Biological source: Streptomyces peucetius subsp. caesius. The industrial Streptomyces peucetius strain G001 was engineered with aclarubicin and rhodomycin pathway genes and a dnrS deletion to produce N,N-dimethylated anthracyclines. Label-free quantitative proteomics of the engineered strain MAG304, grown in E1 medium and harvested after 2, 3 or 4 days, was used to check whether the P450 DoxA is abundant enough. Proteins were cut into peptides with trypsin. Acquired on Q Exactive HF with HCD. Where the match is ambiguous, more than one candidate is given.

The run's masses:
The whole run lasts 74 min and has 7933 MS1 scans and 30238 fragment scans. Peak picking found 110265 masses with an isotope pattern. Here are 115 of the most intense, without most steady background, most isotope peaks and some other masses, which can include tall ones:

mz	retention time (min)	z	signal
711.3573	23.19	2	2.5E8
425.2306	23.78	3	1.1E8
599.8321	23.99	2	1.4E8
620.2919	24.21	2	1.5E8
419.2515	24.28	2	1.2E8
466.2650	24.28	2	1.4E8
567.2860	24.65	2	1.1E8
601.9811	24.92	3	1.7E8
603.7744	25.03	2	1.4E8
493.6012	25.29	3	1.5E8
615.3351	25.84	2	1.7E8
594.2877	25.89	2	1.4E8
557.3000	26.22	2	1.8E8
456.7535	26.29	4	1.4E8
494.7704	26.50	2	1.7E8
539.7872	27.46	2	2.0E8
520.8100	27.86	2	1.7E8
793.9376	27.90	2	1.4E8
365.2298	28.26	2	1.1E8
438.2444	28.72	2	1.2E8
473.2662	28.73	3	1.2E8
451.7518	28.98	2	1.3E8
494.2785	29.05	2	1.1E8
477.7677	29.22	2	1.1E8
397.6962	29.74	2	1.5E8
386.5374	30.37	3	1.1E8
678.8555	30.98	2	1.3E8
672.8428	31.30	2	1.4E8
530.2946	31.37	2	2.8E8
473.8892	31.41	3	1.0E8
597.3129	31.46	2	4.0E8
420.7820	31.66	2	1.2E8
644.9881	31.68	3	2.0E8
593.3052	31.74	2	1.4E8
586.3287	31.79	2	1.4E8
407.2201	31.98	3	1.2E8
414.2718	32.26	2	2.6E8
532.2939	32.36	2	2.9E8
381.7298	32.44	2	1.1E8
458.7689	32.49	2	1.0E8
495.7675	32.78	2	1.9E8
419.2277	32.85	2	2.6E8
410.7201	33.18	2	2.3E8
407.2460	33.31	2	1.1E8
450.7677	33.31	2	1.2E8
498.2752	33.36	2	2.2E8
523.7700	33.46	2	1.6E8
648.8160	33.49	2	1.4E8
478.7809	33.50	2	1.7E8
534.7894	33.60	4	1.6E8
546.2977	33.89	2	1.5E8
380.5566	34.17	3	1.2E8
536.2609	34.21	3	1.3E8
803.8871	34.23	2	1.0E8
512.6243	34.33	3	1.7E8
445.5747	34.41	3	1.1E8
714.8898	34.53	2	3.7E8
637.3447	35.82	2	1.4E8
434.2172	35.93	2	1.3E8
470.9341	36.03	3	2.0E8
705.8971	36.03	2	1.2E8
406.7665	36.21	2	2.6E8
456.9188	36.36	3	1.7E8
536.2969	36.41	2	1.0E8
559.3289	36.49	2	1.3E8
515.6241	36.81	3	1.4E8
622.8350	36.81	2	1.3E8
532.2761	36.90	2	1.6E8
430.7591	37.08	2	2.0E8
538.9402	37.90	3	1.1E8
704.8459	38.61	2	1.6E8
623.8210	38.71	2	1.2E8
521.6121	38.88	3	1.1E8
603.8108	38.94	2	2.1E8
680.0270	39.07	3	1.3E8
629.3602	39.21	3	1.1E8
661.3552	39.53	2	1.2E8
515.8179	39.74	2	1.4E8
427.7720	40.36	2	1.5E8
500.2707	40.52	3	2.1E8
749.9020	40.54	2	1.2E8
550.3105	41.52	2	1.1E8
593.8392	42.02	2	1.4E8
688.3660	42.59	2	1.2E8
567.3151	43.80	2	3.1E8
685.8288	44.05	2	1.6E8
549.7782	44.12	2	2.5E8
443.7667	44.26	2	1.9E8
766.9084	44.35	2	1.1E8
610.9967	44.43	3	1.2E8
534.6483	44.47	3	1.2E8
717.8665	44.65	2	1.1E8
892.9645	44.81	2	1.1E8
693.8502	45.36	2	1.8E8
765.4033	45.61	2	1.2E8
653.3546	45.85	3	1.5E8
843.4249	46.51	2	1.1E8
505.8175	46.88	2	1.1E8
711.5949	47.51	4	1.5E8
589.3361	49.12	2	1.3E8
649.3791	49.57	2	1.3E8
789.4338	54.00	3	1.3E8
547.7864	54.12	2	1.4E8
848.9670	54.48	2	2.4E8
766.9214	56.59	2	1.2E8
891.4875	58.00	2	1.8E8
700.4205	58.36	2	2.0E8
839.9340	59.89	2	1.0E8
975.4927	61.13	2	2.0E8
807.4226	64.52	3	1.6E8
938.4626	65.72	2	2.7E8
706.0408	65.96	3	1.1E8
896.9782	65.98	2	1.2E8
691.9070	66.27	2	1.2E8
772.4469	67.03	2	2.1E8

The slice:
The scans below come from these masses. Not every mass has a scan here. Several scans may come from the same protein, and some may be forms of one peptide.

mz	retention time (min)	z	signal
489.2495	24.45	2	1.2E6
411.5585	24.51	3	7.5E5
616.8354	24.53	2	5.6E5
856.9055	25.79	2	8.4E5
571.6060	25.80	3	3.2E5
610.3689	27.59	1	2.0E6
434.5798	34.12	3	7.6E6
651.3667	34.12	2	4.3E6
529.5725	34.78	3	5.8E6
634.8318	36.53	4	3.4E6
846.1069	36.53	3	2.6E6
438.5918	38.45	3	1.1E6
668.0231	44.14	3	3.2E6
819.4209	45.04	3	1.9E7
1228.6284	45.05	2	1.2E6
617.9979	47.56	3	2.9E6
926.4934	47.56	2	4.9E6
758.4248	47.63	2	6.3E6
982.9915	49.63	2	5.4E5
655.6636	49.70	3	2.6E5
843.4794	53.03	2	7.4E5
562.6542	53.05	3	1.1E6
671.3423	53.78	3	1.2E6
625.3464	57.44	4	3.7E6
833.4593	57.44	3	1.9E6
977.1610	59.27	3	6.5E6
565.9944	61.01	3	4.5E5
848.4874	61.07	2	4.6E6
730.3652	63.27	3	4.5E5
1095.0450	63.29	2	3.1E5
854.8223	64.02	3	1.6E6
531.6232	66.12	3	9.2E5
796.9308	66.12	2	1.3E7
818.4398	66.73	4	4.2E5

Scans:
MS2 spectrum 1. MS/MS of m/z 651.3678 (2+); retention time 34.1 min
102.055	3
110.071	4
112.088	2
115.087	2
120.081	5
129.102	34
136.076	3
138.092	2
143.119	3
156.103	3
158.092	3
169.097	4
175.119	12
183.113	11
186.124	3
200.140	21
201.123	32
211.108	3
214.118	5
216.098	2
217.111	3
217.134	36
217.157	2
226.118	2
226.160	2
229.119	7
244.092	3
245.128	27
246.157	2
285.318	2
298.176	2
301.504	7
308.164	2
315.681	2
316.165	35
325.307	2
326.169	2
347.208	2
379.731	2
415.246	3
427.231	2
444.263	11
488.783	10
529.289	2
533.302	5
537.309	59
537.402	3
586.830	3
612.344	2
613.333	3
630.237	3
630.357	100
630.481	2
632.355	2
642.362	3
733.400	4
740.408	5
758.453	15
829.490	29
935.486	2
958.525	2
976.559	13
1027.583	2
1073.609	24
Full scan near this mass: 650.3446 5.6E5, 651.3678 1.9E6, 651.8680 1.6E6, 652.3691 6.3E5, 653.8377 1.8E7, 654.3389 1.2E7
Annotation:
175.12 → y1 +R
533.30 → y5
630.36 → y6 +P
315.68 → y6++
758.45 → y7 +K
379.73 → y7++
829.49 → y8 +A
415.25 → y8++
976.56 → y9 +F
488.78 → y9++
1073.61 → y10 +P
537.31 → y10++
229.12 → b2 +EV
326.17 → b3 +P
158.09 → y1-NH3
612.34 → y6-H2O
613.33 → y6-NH3
211.11 → b2-H2O
308.16 → b3-H2O
102.06 → a1
201.12 → a2
298.18 → a3
642.36 → p-H2O++
200.14 → int(AK)
217.13 → int(PF-CO)
245.13 → int(PF)
316.17 → int(PFA)
347.21 → int(FAK)
444.26 → int(PFAK)
112.09 → R-NH3 immonium
120.08 → F immonium
Candidate peptides:
#1 EVPFAKPGSLTR | very strong, 99%
From: Iron-sulfur cluster carrier protein (OGH68_24060, A0ABY6IE63)

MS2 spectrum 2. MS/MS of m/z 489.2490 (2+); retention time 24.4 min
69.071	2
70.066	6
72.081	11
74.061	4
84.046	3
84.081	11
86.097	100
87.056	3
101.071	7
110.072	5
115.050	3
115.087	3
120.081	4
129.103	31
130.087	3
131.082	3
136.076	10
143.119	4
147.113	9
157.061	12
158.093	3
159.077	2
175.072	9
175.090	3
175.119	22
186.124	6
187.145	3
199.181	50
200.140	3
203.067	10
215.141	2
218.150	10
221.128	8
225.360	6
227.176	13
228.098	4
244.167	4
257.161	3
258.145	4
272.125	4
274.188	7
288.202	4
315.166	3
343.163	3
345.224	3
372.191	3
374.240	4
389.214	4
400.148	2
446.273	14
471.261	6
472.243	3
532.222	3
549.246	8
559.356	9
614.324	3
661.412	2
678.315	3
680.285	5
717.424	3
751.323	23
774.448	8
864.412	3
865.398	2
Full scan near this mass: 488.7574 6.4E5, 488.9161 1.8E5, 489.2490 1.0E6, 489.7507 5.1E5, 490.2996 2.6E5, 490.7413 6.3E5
Annotation:
147.11 → y1 +K
389.21 → y3 +NQ
549.25 → y4 +C(cam)
680.29 → y5 +M
751.32 → y6 +A
864.41 → y7 +I
227.18 → b2 +II
129.10 → y1-H2O
130.09 → y1-NH3
257.16 → y2-H2O
258.15 → y2-NH3
372.19 → y3-NH3
532.22 → y4-NH3
199.18 → a2
84.05 → Q-NH3 immonium
84.08 → K-NH3 immonium
86.10 → L/I immonium
87.06 → N immonium
101.07 → Q immonium
Candidate peptides:
#1 IIAMC(cam)NQK | very strong, 99%
From: ParA family protein (OGH68_07655, A0ABY6IHD8)

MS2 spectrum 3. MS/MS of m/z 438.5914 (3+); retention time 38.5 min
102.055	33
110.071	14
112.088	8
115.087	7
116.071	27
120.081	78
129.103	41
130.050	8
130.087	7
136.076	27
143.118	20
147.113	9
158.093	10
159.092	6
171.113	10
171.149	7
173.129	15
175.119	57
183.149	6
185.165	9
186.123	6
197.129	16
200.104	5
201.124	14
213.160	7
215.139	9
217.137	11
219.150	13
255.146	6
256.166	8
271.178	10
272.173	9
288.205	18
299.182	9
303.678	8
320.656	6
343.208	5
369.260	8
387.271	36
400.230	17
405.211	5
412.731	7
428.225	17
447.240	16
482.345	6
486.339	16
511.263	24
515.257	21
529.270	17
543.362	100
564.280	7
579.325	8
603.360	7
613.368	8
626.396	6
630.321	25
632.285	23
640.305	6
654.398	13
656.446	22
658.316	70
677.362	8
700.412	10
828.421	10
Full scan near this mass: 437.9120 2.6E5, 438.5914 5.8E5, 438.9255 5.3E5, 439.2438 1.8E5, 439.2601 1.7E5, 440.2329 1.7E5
Annotation:
175.12 → y1 +R
272.17 → y2 +P
271.18 → y5++ +AVV
215.14 → b2 +TI
186.12 → b3++ +R
158.09 → y1-NH3
255.15 → y2-NH3
197.13 → b2-H2O
102.06 → E immonium
112.09 → R-NH3 immonium
Candidate peptides:
#1 TIREVSSAVVPR | weak, 50%
From: SpoIIE family protein phosphatase (OGH68_31185, A0ABY6IH34), if the peptide is right

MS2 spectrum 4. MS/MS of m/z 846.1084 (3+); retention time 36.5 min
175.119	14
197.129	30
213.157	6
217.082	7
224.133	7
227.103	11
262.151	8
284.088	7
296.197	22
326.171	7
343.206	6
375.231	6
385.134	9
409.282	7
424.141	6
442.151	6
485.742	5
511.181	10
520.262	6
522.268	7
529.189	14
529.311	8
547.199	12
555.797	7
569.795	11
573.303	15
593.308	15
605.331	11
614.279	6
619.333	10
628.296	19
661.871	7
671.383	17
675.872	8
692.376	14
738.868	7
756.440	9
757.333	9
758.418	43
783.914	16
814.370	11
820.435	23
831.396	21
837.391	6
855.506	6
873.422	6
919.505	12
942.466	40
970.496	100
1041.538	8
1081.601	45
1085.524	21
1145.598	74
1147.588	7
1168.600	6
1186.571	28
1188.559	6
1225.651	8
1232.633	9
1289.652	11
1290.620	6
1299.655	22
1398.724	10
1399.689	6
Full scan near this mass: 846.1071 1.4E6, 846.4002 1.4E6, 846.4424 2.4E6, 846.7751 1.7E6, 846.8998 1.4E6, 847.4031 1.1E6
Annotation:
175.12 → y1 +R
671.38 → y7
758.42 → y8 +S
970.50 → y10 +PD
1085.52 → y11 +D
1186.57 → y12 +T
1299.66 → y13 +L
1398.72 → y14 +V
814.37 → b8
942.47 → b9 +K
520.26 → b10++ +P
569.80 → b11++ +V
619.33 → b12++ +V
675.87 → b13++ +L
783.91 → b15++ +TD
197.13 → int(PV)
217.08 → int(TD)
296.20 → int(PVV)
409.28 → int(PVVL)
Candidate peptides:
#1 LREGGDEGKPVVLTDPDSPAGSALR | very strong, 99%
From: Iron-sulfur cluster carrier protein (OGH68_24060, A0ABY6IE63)
Probable second peptide in the scan: EGDTGSPEVQVAM(ox)LSR [z=2] - y2 262.15, y4 522.27, b6 547.20, y5 593.31, y6 692.38, y7 820.44, y8 919.51, y10 1145.60, y11 1232.63, y12 1289.65

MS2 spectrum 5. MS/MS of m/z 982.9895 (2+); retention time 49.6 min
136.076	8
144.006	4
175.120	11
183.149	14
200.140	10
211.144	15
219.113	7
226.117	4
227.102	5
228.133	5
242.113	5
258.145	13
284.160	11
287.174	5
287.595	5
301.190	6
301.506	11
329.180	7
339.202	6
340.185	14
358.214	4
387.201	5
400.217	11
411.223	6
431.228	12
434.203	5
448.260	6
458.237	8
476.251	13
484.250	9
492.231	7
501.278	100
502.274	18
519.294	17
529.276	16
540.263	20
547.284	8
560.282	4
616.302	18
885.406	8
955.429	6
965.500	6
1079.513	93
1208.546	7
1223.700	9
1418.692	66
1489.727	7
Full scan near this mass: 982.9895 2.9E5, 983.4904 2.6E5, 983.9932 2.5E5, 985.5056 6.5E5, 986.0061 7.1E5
Annotation:
175.12 → y1 +R
501.28 → y4 +PQT
616.30 → y5 +D
885.41 → y8 +PGD
1079.51 → y10 +PP
540.26 → y10++
1208.55 → y11 +E
1418.69 → y13 +PI
1489.73 → y14 +A
258.15 → b3 +SGL
476.25 → b5 +FA
547.28 → b6 +A
484.25 → y4-NH3
387.20 → b4-H2O
458.24 → b5-H2O
529.28 → b6-H2O
965.50 → b10-H2O
519.29 → a6
183.15 → int(PI-CO)
211.14 → int(PI)
219.11 → int(FA)
226.12 → int(PQ)
227.10 → int(EP)
340.19 → int(PIE)
411.22 → int(APIE)
Candidate peptides:
#1 SGLFAAPIEPPPGDDPQTR | very strong, 99%

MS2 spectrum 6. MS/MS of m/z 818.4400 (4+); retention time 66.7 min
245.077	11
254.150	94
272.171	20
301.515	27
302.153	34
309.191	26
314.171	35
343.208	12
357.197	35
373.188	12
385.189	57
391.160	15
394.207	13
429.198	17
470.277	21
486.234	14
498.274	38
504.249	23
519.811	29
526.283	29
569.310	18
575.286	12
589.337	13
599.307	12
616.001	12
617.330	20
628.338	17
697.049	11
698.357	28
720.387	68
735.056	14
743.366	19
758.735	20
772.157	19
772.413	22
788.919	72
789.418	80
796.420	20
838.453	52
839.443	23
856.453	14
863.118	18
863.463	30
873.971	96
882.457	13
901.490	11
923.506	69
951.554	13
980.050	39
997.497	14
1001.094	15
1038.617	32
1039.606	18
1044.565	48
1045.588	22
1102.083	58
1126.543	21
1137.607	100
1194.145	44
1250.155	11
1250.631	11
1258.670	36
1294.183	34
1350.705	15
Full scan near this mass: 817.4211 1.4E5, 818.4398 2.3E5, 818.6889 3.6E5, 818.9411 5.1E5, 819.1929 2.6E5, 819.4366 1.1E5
Annotation:
343.21 → y3 +PAR
1038.62 → y9
519.81 → y9++
720.39 → y13++
788.92 → y14++ +H
526.28 → y14+++
838.45 → y15++ +V
873.97 → y16++ +A
923.51 → y17++ +V
616.00 → y17+++
980.05 → y18++ +L
1044.57 → y19++ +E
1102.08 → y20++ +D
735.06 → y20+++
1137.61 → y21++ +A
758.74 → y21+++
1194.15 → y22++ +L
1258.67 → y23++ +E
839.44 → y23+++
1294.18 → y24++ +A
863.12 → y24+++
1250.16 → y23-NH3++
245.08 → int(DE)
254.15 → int(PVG)
302.15 → int(GML)
314.17 → int(LAE)
373.19 → int(GMLA)
385.19 → int(PVGM)
429.20 → int(ELAD)
498.27 → int(PVGML)
569.31 → int(PVGMLA)
789.42 → y14++ isotope
Candidate peptides:
#1 SVPVGMLAELADELVAVHGQTDQQGLLRPAR | very strong, 99%

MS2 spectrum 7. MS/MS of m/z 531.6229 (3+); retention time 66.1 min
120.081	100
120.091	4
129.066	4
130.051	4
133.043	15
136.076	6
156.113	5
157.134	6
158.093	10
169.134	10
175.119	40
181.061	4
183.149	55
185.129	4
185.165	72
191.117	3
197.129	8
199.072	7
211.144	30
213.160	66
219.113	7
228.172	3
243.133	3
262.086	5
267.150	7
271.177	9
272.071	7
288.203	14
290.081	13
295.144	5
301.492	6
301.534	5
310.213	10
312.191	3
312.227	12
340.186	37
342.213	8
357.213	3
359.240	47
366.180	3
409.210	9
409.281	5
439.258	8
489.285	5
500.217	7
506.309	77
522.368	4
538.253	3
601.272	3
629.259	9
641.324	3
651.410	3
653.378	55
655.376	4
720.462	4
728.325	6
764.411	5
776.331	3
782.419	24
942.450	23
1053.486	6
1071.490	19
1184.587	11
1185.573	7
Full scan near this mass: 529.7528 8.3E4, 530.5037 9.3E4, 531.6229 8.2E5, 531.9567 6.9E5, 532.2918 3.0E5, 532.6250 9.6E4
Annotation:
175.12 → y1 +R
288.20 → y2 +L
359.24 → y3 +A
506.31 → y4 +F
653.38 → y5 +F
782.42 → y6 +E
942.45 → y7 +C(cam)
1071.49 → y8 +E
1184.59 → y9 +L
641.32 → y10++ +P
213.16 → b2 +VI
312.23 → b3 +V
409.28 → b4 +P
522.37 → b5 +L
651.41 → b6 +E
158.09 → y1-NH3
271.18 → y2-NH3
342.21 → y3-NH3
489.29 → y4-NH3
764.41 → y6-H2O
1053.49 → y8-H2O
185.17 → a2
157.13 → int(AL-CO)
169.13 → int(VP-CO)
183.15 → int(PL-CO)
185.13 → int(AL)
191.12 → int(FA-CO)
197.13 → int(VP)
211.14 → int(PL)
219.11 → int(FA)
243.13 → int(LE)
262.09 → int(EC(cam)-CO)
267.15 → int(FF-CO)
272.07 → int(EC(cam)-H2O)
290.08 → int(EC(cam))
295.14 → int(FF)
310.21 → int(IVP)
340.19 → int(PLE)
366.18 → int(FFA)
439.26 → int(VPLE)
500.22 → int(PLEC(cam))
629.26 → int(PLEC(cam)E)
776.33 → int(PLEC(cam)EF)
120.08 → F immonium
133.04 → C(cam) immonium
Candidate peptides:
#1 VIVPLEC(cam)EFFALR | very strong, 99%
From: ParA family protein (OGH68_07655, A0ABY6IHD8)

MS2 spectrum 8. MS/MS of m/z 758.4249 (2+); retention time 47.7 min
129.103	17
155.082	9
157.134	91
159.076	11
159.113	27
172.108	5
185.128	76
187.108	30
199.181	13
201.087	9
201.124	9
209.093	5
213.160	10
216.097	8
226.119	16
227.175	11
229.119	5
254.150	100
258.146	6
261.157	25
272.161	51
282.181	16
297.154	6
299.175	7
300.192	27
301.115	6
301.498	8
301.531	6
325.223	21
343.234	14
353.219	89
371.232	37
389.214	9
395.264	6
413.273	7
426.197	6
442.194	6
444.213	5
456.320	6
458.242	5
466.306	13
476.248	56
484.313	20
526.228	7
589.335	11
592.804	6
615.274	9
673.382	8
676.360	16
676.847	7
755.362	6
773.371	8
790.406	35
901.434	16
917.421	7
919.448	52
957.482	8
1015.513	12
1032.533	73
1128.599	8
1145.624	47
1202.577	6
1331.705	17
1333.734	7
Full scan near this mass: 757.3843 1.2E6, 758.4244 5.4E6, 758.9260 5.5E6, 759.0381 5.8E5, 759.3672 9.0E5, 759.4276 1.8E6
Annotation:
261.16 → y2 +NK
389.21 → y3 +Q
476.25 → y4 +S
589.34 → y5 +L
676.36 → y6 +S
790.41 → y7 +N
919.45 → y8 +E
1032.53 → y9 +I
1145.62 → y10 +I
1331.71 → y12 +SV
185.13 → b2 +AI
272.16 → b3 +S
371.23 → b4 +V
484.31 → b5 +I
129.10 → y1-H2O
458.24 → y4-H2O
773.37 → y7-NH3
901.43 → y8-H2O
1015.51 → y9-NH3
1128.60 → y10-NH3
254.15 → b3-H2O
353.22 → b4-H2O
466.31 → b5-H2O
157.13 → a2
343.23 → a4
456.32 → a5
159.11 → int(SV-CO)
187.11 → int(SV)
199.18 → int(II-CO)
201.12 → int(IS)
213.16 → int(VI)
216.10 → int(SQ)
227.18 → int(II)
282.18 → int(ISV-H2O)
300.19 → int(ISV)
413.27 → int(ISVI)
Candidate peptides:
#1 AISVIIENSLSQNK | very strong, 99%

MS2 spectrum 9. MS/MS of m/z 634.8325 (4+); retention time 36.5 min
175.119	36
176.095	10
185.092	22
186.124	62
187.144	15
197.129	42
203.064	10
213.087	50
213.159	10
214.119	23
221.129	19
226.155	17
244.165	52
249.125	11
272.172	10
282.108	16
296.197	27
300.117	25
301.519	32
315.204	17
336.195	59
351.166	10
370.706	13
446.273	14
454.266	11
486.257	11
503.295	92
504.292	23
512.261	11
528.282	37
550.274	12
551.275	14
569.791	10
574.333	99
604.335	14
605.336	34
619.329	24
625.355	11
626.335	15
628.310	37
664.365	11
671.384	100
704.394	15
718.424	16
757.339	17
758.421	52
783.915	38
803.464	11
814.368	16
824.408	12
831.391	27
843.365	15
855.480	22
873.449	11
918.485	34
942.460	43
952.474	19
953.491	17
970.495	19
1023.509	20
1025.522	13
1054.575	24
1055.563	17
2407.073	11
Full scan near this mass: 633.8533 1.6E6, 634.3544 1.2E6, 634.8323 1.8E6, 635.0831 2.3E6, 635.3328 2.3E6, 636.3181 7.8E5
Same neutral mass as scan 4, at another charge and at about the same time. Shared peaks include scan 4's b9, b11++, b12++, b15++, y1, y7, y8 and y10.
Annotation:
175.12 → y1 +R
446.27 → y4 +SAL
503.30 → y5 +G
574.33 → y6 +A
671.38 → y7 +P
336.20 → y7++
758.42 → y8 +S
873.45 → y9 +D
970.50 → y10 +P
628.31 → b6
757.34 → b7 +E
814.37 → b8 +G
942.46 → b9 +K
569.79 → b11++ +PV
619.33 → b12++ +V
783.92 → b15++ +LTD
370.71 → y8-H2O++
952.47 → y10-H2O
185.09 → int(SP)
186.12 → int(GK)
197.13 → int(PV)
213.09 → int(DP)
213.16 → int(VL)
226.16 → int(KP)
282.11 → int(PDS-H2O)
296.20 → int(PVV)
300.12 → int(PDS)
625.36 → int(PVVLTD)
Candidate peptides:
#1 LREGGDEGKPVVLTDPDSPAGSALR | very strong, 99%
From: Iron-sulfur cluster carrier protein (OGH68_24060, A0ABY6IE63)

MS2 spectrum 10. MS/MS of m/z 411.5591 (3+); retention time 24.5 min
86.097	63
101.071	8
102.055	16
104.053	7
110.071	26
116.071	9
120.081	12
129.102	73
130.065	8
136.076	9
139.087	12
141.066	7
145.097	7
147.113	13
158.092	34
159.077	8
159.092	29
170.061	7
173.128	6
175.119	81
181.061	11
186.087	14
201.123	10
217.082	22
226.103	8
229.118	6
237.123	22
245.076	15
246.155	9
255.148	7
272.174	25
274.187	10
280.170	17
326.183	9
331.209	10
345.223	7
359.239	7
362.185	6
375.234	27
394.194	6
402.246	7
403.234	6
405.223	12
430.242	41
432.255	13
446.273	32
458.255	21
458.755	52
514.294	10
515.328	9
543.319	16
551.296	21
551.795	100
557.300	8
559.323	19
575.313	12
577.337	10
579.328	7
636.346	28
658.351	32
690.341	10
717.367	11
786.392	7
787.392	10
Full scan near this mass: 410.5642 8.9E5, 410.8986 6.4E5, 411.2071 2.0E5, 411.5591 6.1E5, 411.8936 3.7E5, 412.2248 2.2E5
Annotation:
175.12 → y1 +R
274.19 → y2 +V
375.23 → y3 +T
446.27 → y4 +A
575.31 → y5 +E
690.34 → y6 +D
430.24 → b4
543.32 → b5 +L
658.35 → b6 +D
787.39 → b7 +E
158.09 → y1-NH3
557.30 → y5-H2O
786.39 → y7-NH3
331.21 → a3
402.25 → a4
515.33 → a5
86.10 → L/I immonium
102.06 → E immonium
Candidate peptides:
#1 TRTALDEATVR | very strong, 99%

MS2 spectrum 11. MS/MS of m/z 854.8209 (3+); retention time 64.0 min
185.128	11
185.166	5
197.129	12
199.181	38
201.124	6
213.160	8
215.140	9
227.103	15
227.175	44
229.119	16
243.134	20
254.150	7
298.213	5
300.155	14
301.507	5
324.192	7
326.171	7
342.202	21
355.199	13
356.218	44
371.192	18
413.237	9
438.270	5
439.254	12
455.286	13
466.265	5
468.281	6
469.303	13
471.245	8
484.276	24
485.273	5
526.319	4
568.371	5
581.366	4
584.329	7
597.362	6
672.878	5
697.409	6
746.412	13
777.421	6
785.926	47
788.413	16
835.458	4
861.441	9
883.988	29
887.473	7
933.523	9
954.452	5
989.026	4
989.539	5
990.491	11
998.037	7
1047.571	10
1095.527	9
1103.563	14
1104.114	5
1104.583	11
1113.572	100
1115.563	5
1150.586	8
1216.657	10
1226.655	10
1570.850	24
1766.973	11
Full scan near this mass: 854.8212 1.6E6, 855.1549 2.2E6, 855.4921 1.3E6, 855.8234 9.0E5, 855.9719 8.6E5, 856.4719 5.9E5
Annotation:
746.41 → y6
861.44 → y7 +D
990.49 → y8 +E
1103.56 → y9 +L
1216.66 → y10 +L
672.88 → y11++ +K
1570.85 → y13 +PE
785.93 → y13++
835.46 → y14++ +V
1766.97 → y15 +P
883.99 → y15++
933.52 → y16++ +V
998.04 → y17++ +E
1047.57 → y18++ +V
1104.11 → y19++ +L
227.18 → b2 +LL
356.22 → b3 +E
469.30 → b4 +L
568.37 → b5 +V
697.41 → b6 +E
777.42 → y13-NH3++
989.03 → y17-H2O++
989.54 → y17-NH3++
199.18 → a2
185.17 → int(LV-CO)
197.13 → int(VP)
201.12 → int(VE-CO)
213.16 → int(LV)
215.14 → int(LE-CO)
227.10 → int(PE)
229.12 → int(VE)
243.13 → int(LE)
324.19 → int(ELV-H2O)
326.17 → int(EVP)
342.20 → int(ELV)
355.20 → int(PEK)
455.29 → int(LELV)
468.28 → int(PEKL)
471.25 → int(ELVE)
581.37 → int(PEKLL)
Candidate peptides:
#1 LLELVEVPVPEKLLEDEVNTRK | very strong, 99%

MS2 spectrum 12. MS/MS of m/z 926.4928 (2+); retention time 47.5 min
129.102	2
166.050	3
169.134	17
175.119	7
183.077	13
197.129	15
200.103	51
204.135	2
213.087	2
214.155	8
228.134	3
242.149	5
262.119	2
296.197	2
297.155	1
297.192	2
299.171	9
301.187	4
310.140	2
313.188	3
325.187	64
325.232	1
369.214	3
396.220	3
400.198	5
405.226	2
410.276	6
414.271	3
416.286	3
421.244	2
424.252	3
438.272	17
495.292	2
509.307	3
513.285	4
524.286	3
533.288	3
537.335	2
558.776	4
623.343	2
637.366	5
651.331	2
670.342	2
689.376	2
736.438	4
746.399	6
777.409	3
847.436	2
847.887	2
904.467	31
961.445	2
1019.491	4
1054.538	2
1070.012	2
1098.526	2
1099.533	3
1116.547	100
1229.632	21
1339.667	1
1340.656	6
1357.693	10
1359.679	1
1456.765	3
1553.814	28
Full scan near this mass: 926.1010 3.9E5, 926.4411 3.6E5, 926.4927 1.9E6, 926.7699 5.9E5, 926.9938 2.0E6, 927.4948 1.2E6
Annotation:
175.12 → y1 +R
405.23 → y3 +MV
533.29 → y4 +Q
689.38 → y6 +GV
746.40 → y7 +G
847.44 → y8 +T
904.47 → y9 +G
1019.49 → y10 +D
1116.55 → y11 +P
558.78 → y11++
1229.63 → y12 +L
1357.69 → y13 +Q
1456.77 → y14 +V
1553.81 → y15 +P
777.41 → y15++
200.10 → b2 +AQ
299.17 → b3 +V
396.22 → b4 +P
495.29 → b5 +V
623.34 → b6 +Q
736.44 → b7 +L
1098.53 → y11-H2O
1099.53 → y11-NH3
1339.67 → y13-H2O
1340.66 → y13-NH3
670.34 → y13-H2O++
183.08 → b2-NH3
169.13 → int(VP-CO)
197.13 → int(VP)
213.09 → int(PD)
214.16 → int(QL-CO)
228.13 → int(QV)
242.15 → int(QL)
296.20 → int(VPV)
325.19 → int(QVP)
424.25 → int(QVPV)
438.27 → int(PVQL)
Candidate peptides:
#1 AQVPVQLPDGTGGVQMVR | very strong, 99%

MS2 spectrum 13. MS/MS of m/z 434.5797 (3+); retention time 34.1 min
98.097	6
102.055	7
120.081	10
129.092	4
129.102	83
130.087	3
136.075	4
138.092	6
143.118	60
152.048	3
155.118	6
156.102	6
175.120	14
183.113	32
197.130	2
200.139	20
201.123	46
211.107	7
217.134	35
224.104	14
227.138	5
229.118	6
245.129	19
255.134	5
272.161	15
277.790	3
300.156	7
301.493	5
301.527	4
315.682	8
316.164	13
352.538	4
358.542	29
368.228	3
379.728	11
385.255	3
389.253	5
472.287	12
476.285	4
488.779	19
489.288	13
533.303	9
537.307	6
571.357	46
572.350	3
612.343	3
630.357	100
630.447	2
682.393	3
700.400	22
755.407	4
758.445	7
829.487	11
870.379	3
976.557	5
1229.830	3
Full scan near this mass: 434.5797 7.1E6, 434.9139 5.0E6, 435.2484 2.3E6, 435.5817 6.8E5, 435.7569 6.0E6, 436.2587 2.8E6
Same neutral mass as scan 1, in a different charge state and at about the same time. The peaks in common include that scan's y6, y6++, y7, y7++, y8, y9, y9++ and y10++.
Annotation:
175.12 → y1 +R
389.25 → y3 +LT
476.29 → y4 +S
533.30 → y5 +G
630.36 → y6 +P
315.68 → y6++
758.45 → y7 +K
379.73 → y7++
829.49 → y8 +A
976.56 → y9 +F
488.78 → y9++
537.31 → y10++ +P
358.54 → y10+++
229.12 → b2 +EV
612.34 → y6-H2O
211.11 → b2-H2O
102.06 → a1
201.12 → a2
316.16 → int(PFA)
120.08 → F immonium
Candidate peptides:
#1 EVPFAKPGSLTR | very strong, 99%
From: Iron-sulfur cluster carrier protein (OGH68_24060, A0ABY6IE63)

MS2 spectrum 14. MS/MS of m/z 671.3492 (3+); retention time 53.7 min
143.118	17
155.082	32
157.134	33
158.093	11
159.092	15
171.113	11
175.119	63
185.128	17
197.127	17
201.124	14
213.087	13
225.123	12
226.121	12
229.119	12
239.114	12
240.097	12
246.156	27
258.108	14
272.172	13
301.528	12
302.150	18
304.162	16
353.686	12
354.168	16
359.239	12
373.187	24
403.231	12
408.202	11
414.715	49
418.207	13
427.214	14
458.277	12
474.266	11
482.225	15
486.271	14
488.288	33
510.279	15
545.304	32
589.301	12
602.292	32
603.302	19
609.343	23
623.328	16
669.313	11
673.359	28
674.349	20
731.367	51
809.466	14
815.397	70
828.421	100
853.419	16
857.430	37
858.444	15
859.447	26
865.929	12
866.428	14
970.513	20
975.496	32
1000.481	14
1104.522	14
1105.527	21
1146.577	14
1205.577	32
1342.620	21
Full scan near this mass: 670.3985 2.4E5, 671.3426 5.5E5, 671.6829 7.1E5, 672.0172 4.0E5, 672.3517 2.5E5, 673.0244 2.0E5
Annotation:
175.12 → y1 +R
246.16 → y2 +A
359.24 → y3 +L
488.29 → y4 +E
603.30 → y5 +D
674.35 → y6 +A
731.37 → y7 +G
828.42 → y8 +P
414.72 → y8++
975.50 → y9 +F
1104.52 → y10 +E
1205.58 → y11 +T
1342.62 → y12 +H
865.93 → y16++
185.13 → b2 +IA
486.27 → b5 +PGF
158.09 → y1-NH3
857.43 → y16-NH3++
157.13 → a2
458.28 → a5
155.08 → int(PG)
226.12 → int(APG)
239.11 → int(HT)
302.15 → int(PGF)
373.19 → int(APGF)
623.33 → int(PGFALH)
866.43 → y16++ isotope
Candidate peptides:
#1 IAPGFALHTEFPGADELAR | very strong, 99%
From: SpoIIE family protein phosphatase (OGH68_31185, A0ABY6IH34)

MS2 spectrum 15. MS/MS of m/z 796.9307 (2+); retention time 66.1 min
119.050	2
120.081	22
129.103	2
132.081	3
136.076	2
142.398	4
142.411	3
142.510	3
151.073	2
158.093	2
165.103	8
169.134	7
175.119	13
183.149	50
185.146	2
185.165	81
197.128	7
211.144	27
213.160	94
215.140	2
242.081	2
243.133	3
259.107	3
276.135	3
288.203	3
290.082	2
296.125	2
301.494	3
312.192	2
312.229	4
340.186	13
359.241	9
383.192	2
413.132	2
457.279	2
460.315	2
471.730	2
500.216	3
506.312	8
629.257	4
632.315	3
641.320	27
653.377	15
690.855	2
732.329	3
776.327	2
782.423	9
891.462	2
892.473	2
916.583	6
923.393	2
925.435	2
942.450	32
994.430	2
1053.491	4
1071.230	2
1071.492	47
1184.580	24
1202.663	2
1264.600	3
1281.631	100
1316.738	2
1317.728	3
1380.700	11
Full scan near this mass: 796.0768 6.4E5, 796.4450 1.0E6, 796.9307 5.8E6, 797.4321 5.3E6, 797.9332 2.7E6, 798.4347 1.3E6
Same neutral mass as scan 7, in a different charge state and at about the same time. Recurring here: that scan's y3, y4, y5, y6, y7, y8, y9 and y10++.
Annotation:
175.12 → y1 +R
288.20 → y2 +L
359.24 → y3 +A
506.31 → y4 +F
653.38 → y5 +F
782.42 → y6 +E
942.45 → y7 +C(cam)
471.73 → y7++
1071.49 → y8 +E
1184.58 → y9 +L
1281.63 → y10 +P
641.32 → y10++
1380.70 → y11 +V
690.86 → y11++
213.16 → b2 +VI
312.23 → b3 +V
158.09 → y1-NH3
1053.49 → y8-H2O
1264.60 → y10-NH3
632.32 → y10-H2O++
185.17 → a2
169.13 → int(VP-CO)
183.15 → int(PL-CO)
197.13 → int(VP)
211.14 → int(PL)
215.14 → int(LE-CO)
243.13 → int(LE)
290.08 → int(EC(cam))
340.19 → int(PLE)
500.22 → int(PLEC(cam))
629.26 → int(PLEC(cam)E)
776.33 → int(PLEC(cam)EF)
120.08 → F immonium
Candidate peptides:
#1 VIVPLEC(cam)EFFALR | very strong, 99%
From: ParA family protein (OGH68_07655, A0ABY6IHD8)

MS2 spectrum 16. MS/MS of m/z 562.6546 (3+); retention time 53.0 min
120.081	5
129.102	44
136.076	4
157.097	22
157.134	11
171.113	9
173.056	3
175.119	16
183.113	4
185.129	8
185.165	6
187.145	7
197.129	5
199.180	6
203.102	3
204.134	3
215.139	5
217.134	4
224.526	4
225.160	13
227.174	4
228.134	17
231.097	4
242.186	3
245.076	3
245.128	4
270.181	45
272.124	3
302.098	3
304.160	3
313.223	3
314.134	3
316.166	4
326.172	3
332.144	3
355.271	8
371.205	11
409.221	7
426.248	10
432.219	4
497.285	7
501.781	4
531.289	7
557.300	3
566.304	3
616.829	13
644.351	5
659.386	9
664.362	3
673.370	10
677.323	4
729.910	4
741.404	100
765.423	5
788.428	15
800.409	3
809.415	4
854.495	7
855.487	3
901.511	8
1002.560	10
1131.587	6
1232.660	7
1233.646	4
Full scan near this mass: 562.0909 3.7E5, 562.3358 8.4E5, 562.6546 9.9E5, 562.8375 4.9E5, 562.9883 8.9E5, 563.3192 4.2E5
Annotation:
175.12 → y1 +R
304.16 → y2 +E
432.22 → y3 +Q
531.29 → y4 +V
659.39 → y5 +K
788.43 → y6 +E
901.51 → y7 +I
1002.56 → y8 +T
501.78 → y8++
566.30 → y9++ +E
1232.66 → y10 +T
616.83 → y10++
673.37 → y11++ +L
729.91 → y12++ +L
765.42 → y13++ +A
157.10 → b2 +GV
228.13 → b3 +A
557.30 → y9-H2O++
664.36 → y11-H2O++
129.10 → a2
314.13 → int(TET-H2O)
332.14 → int(TET)
Candidate peptides:
#1 GVALLTETIEKVQER | very strong, 99%
From: ParA family protein (OGH68_07655, A0ABY6IHD8)
Probable second peptide in the scan: LGVIPFAPGPR [z=2] - b2 171.11, b3 270.18, y4 426.25, y5 497.29, y6 644.35, y7 741.40

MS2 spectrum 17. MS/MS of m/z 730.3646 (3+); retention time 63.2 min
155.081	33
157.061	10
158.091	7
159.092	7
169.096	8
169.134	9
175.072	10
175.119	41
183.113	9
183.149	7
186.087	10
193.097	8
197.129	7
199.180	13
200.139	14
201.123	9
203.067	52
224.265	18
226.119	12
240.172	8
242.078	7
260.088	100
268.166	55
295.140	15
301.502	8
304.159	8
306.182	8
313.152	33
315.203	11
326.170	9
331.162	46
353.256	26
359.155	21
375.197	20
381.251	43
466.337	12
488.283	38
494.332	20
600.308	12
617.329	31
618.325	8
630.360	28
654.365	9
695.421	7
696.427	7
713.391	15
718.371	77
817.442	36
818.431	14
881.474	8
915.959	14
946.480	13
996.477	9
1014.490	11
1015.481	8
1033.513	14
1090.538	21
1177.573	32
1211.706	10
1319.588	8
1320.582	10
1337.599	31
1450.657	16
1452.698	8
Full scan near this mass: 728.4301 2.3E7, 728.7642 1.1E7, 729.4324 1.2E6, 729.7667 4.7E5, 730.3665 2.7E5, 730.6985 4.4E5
Annotation:
175.12 → y1 +R
304.16 → y2 +E
375.20 → y3 +A
488.28 → y4 +L
617.33 → y5 +E
718.37 → y6 +T
817.44 → y7 +V
946.48 → y8 +E
1033.51 → y9 +S
1090.54 → y10 +G
1177.57 → y11 +S
1337.60 → y12 +C(cam)
1450.66 → y13 +L
915.96 → y17++
203.07 → b2 +SD
260.09 → b3 +G
359.16 → b4 +V
158.09 → y1-NH3
600.31 → y5-NH3
1319.59 → y12-H2O
1320.58 → y12-NH3
242.08 → b3-H2O
175.07 → a2
331.16 → a4
155.08 → int(PG)
169.13 → int(VP-CO)
183.11 → int(VT-H2O)
197.13 → int(VP)
201.12 → int(VT)
268.17 → int(PGL)
381.25 → int(PGLL)
494.33 → int(PGLLL)
654.37 → int(PGLLLC(cam))
Candidate peptides:
#1 SDGVPGLLLC(cam)SGSEVTELAER | very strong, 99%

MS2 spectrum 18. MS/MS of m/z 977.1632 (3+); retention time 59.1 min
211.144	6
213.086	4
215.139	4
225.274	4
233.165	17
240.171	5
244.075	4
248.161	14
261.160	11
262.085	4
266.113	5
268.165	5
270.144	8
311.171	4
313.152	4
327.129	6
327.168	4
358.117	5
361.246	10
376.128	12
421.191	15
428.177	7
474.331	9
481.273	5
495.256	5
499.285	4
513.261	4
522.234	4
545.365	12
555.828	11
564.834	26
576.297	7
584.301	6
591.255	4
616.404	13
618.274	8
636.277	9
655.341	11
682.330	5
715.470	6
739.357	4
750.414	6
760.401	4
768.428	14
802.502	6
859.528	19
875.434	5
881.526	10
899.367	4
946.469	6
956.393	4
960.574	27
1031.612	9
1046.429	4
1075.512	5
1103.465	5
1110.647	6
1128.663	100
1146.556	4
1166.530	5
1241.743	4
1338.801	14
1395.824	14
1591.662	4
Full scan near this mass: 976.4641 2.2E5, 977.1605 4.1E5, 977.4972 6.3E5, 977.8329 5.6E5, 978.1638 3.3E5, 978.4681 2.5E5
Annotation:
248.16 → y2 +TK
361.25 → y3 +I
474.33 → y4 +L
545.37 → y5 +A
616.40 → y6 +A
715.47 → y7 +V
802.50 → y8 +S
859.53 → y9 +G
960.57 → y10 +T
1031.61 → y11 +A
1128.66 → y12 +P
564.83 → y12++
1241.74 → y13 +L
1338.80 → y14 +P
1395.82 → y15 +G
261.16 → b2 +FI
421.19 → b3 +C(cam)
522.23 → b4 +T
636.28 → b5 +N
1591.66 → b15
1110.65 → y12-H2O
555.83 → y12-H2O++
618.27 → b5-H2O
1046.43 → b9-NH3
233.17 → a2
211.14 → int(PL)
213.09 → int(PD)
215.14 → int(IT)
244.08 → int(C(cam)T-H2O)
262.09 → int(C(cam)T)
268.17 → int(GPL)
270.14 → int(PAT)
313.15 → int(TNP)
327.13 → int(NPD)
327.17 → int(PATG)
358.12 → int(C(cam)TN-H2O)
376.13 → int(C(cam)TN)
428.18 → int(TNPD)
Candidate peptides:
#1 FIC(cam)TNPDNTGPSTEGPLPATGSVAALITK | very strong, 99%

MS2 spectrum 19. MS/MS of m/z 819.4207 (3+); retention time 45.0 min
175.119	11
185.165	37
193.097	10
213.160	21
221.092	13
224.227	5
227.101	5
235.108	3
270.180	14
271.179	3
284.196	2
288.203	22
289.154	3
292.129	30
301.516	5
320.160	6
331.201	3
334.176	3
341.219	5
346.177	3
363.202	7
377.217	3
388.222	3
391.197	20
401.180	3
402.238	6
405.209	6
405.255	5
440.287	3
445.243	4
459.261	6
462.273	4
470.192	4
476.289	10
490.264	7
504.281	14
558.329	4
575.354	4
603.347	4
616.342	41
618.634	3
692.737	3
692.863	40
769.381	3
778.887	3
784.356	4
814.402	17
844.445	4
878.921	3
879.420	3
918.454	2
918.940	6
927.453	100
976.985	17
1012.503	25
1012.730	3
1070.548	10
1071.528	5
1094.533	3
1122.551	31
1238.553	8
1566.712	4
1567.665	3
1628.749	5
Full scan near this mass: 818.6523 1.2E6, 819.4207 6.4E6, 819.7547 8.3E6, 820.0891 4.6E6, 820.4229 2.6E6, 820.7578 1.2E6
Annotation:
175.12 → y1 +R
288.20 → y2 +L
616.34 → y5 +AQE
844.45 → y7 +LD
1070.55 → y9 +PE
692.86 → y12++ +GTR
778.89 → y14++ +GD
814.40 → y15++ +A
878.92 → y16++ +E
927.45 → y17++ +P
976.99 → y18++ +V
1012.50 → y19++ +A
1122.55 → y21++ +GY
213.16 → b2 +LV
270.18 → b3 +G
504.28 → b5 +YA
603.35 → b6 +V
271.18 → y2-NH3
918.45 → y17-H2O++
918.94 → y17-NH3++
185.17 → a2
476.29 → a5
575.35 → a6
193.10 → int(GY-CO)
221.09 → int(GY)
227.10 → int(PE)
235.11 → int(YA)
292.13 → int(GYA)
320.16 → int(VGY)
334.18 → int(YAV)
391.20 → int(VGYA)
879.42 → y16++ isotope
Candidate peptides:
#1 LVGYAVPEAGDGTRPELDAQELR | very strong, 99%

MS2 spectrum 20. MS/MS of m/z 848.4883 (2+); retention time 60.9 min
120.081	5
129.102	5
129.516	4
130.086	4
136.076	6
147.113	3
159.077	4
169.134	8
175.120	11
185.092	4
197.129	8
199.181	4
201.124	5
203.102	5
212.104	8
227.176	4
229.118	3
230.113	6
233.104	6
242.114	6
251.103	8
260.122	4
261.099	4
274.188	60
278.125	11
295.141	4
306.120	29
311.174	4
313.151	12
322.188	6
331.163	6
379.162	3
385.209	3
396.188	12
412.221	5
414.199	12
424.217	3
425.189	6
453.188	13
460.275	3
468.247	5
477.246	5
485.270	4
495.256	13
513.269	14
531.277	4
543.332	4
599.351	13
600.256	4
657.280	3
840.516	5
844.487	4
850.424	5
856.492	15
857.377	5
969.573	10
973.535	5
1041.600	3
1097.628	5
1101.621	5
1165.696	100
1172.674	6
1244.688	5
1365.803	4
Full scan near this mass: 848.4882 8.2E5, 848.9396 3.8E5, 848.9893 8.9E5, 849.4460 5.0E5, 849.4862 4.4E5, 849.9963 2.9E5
Annotation:
175.12 → y1 +R
274.19 → y2 +V
599.35 → y5 +PID
856.49 → y8 +GSI
969.57 → y9 +L
1165.70 → y11 +PV
1365.80 → y13 +TV
203.10 → b2 +TT
260.12 → b3 +G
331.16 → b4 +A
531.28 → b6 +TV
1097.63 → b12
485.27 → y4-NH3
185.09 → b2-H2O
242.11 → b3-H2O
313.15 → b4-H2O
414.20 → b5-H2O
513.27 → b6-H2O
159.08 → int(TG)
169.13 → int(VP-CO)
197.13 → int(VP)
201.12 → int(TV)
212.10 → int(TGA-H2O)
229.12 → int(ID)
230.11 → int(TGA)
Candidate peptides:
#1 TTGATVPVLGSIPIDVR | very strong, 99%
From: Iron-sulfur cluster carrier protein (OGH68_24060, A0ABY6IE63)

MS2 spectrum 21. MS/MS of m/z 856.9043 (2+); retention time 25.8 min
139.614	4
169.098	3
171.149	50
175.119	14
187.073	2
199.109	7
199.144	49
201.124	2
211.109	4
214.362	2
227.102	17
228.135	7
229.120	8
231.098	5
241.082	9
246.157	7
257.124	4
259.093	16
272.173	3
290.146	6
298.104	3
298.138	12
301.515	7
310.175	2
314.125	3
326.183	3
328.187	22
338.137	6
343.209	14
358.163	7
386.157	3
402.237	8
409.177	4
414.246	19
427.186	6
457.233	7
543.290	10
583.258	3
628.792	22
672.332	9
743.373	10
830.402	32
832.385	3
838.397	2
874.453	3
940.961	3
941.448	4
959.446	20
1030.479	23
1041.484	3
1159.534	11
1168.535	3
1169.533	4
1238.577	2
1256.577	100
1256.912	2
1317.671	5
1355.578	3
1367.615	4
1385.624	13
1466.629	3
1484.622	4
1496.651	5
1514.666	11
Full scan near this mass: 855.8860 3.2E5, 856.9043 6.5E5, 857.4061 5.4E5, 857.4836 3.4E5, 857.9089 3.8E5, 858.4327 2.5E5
Annotation:
175.12 → y1 +R
246.16 → y2 +A
343.21 → y3 +P
414.25 → y4 +A
543.29 → y5 +E
672.33 → y6 +E
743.37 → y7 +A
830.40 → y8 +S
959.45 → y9 +E
1030.48 → y10 +A
1159.53 → y11 +E
1256.58 → y12 +P
628.79 → y12++
1385.62 → y13 +E
1514.67 → y14 +E
199.14 → b2 +VV
328.19 → b3 +E
457.23 → b4 +E
1041.48 → b10
326.18 → y3-NH3
1238.58 → y12-H2O
1367.62 → y13-H2O
1496.65 → y14-H2O
310.18 → b3-H2O
171.15 → a2
169.10 → int(AP)
199.11 → int(EP-CO)
201.12 → int(VE-CO)
211.11 → int(VE-H2O)
227.10 → int(EP)
229.12 → int(VE)
231.10 → int(EE-CO)
241.08 → int(EE-H2O)
259.09 → int(EE)
298.14 → int(PEA)
358.16 → int(VEE)
427.19 → int(EPEA)
Candidate peptides:
#1 VVEEPEAESAEEAPAR | very strong, 99%

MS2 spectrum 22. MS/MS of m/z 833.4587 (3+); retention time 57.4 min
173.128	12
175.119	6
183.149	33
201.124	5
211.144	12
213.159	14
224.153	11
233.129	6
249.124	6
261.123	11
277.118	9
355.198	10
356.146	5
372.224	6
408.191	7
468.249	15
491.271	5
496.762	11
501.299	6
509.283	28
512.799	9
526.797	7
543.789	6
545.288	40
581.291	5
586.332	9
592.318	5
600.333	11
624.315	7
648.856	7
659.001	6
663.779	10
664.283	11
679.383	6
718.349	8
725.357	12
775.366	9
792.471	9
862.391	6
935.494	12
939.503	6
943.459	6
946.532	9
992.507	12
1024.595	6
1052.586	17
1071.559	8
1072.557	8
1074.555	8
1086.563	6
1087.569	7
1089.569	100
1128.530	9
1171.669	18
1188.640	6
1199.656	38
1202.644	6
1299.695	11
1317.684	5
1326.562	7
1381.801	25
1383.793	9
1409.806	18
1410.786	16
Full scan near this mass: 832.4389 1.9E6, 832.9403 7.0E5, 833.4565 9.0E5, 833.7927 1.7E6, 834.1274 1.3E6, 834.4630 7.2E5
Annotation:
372.22 → y4
509.28 → y5 +H
624.32 → y6 +D
725.36 → y7 +T
935.49 → y9 +PL
468.25 → y9++
992.51 → y10 +G
496.76 → y10++
1089.57 → y11 +P
545.29 → y11++
1202.64 → y12 +I
1299.70 → y13 +P
679.38 → b7
792.47 → b8 +L
1052.59 → b10 +PY
526.80 → b10++
1199.66 → b11 +F
600.33 → b11++
648.86 → b12++ +P
1409.81 → b13 +I
201.12 → y2-NH3
355.20 → y4-NH3
1071.56 → y11-H2O
1024.60 → a10
1171.67 → a11
1381.80 → a13
183.15 → int(PL-CO)
211.14 → int(PL)
233.13 → int(PY-CO)
261.12 → int(PY)
408.19 → int(PYF)
581.29 → int(PGPLTD)
1072.56 → y11-H2O isotope
Candidate peptides:
#1 IGPTGRPLPYFPIPGPLTDHGPAK | very strong, 98%
From: ParA family protein (OGH68_07655, A0ABY6IHD8)

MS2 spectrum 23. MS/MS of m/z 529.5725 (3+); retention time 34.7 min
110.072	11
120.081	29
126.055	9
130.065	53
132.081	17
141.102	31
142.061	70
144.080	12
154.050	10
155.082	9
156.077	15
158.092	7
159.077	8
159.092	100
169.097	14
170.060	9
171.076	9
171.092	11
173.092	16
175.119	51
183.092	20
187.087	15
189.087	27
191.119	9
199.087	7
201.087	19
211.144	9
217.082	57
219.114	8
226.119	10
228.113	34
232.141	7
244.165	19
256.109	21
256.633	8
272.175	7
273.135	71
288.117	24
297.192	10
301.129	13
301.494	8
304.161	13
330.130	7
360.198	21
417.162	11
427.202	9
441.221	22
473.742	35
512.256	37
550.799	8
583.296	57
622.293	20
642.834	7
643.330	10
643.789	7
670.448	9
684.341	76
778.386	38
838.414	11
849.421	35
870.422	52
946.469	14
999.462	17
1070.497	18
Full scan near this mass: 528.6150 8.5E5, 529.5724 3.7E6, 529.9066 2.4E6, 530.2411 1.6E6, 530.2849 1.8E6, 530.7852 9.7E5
Annotation:
175.12 → y1 +R
304.16 → y2 +E
441.22 → y3 +H
512.26 → y4 +A
256.63 → y4++
583.30 → y5 +A
684.34 → y6 +T
870.42 → y7 +W
999.46 → y8 +E
1070.50 → y9 +A
643.79 → y11++ +SE
301.13 → b2 +(cam)-GW
158.09 → y1-NH3
427.20 → y7-NH3++
273.14 → a2
288.12 → int(SEA)
330.13 → int(EAE)
417.16 → int(SEAE)
110.07 → H immonium
159.09 → W immonium
Candidate peptides:
#1 (cam)-GWSEAEWTAAHER | moderate, 70%

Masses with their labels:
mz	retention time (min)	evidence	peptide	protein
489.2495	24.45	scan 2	IIAMC(cam)NQK	ParA family protein (A0ABY6IHD8)
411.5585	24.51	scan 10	TRTALDEATVR	-
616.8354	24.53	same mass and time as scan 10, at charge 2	TRTALDEATVR	-
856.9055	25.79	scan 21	VVEEPEAESAEEAPAR	-
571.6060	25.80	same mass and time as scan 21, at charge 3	VVEEPEAESAEEAPAR	-
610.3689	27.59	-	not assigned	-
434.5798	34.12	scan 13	EVPFAKPGSLTR	Iron-sulfur cluster carrier protein (A0ABY6IE63)
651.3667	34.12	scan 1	EVPFAKPGSLTR	Iron-sulfur cluster carrier protein (A0ABY6IE63)
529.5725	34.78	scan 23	(cam)-GWSEAEWTAAHER (uncertain)	-
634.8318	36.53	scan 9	LREGGDEGKPVVLTDPDSPAGSALR	Iron-sulfur cluster carrier protein (A0ABY6IE63)
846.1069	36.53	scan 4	LREGGDEGKPVVLTDPDSPAGSALR	Iron-sulfur cluster carrier protein (A0ABY6IE63)
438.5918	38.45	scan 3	TIREVSSAVVPR (only a guess)	SpoIIE family protein phosphatase (A0ABY6IH34), if the peptide is right
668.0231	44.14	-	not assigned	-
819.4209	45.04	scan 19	LVGYAVPEAGDGTRPELDAQELR	-
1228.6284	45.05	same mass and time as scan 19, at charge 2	LVGYAVPEAGDGTRPELDAQELR	-
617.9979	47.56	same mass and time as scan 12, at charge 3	AQVPVQLPDGTGGVQMVR	-
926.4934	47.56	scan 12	AQVPVQLPDGTGGVQMVR	-
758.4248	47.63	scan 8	AISVIIENSLSQNK	-
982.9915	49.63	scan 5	SGLFAAPIEPPPGDDPQTR	-
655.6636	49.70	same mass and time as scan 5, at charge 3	SGLFAAPIEPPPGDDPQTR	-
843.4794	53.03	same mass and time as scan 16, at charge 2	GVALLTETIEKVQER	ParA family protein (A0ABY6IHD8)
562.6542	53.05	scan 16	GVALLTETIEKVQER	ParA family protein (A0ABY6IHD8)
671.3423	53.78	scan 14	IAPGFALHTEFPGADELAR	SpoIIE family protein phosphatase (A0ABY6IH34)
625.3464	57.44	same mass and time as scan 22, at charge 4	IGPTGRPLPYFPIPGPLTDHGPAK	ParA family protein (A0ABY6IHD8)
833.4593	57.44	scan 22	IGPTGRPLPYFPIPGPLTDHGPAK	ParA family protein (A0ABY6IHD8)
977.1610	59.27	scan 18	FIC(cam)TNPDNTGPSTEGPLPATGSVAALITK	-
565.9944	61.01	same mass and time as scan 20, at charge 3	TTGATVPVLGSIPIDVR	Iron-sulfur cluster carrier protein (A0ABY6IE63)
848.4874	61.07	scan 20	TTGATVPVLGSIPIDVR	Iron-sulfur cluster carrier protein (A0ABY6IE63)
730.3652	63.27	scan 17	SDGVPGLLLC(cam)SGSEVTELAER	-
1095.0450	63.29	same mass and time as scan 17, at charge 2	SDGVPGLLLC(cam)SGSEVTELAER	-
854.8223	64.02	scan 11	LLELVEVPVPEKLLEDEVNTRK	-
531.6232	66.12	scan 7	VIVPLEC(cam)EFFALR	ParA family protein (A0ABY6IHD8)
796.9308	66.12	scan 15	VIVPLEC(cam)EFFALR	ParA family protein (A0ABY6IHD8)
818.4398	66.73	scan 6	SVPVGMLAELADELVAVHGQTDQQGLLRPAR	-

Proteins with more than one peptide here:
- Scans 1, 4, 9, 13 and 20: 3 peptides of Iron-sulfur cluster carrier protein (OGH68_24060, A0ABY6IE63). These scans cover residues 101-112 and 310-351 of its 377 residues.
- Scans 2, 7, 15, 16 and 22: 4 peptides of ParA family protein (OGH68_07655, A0ABY6IHD8). These scans cover residues 105-136 and 270-297 of its 382 residues.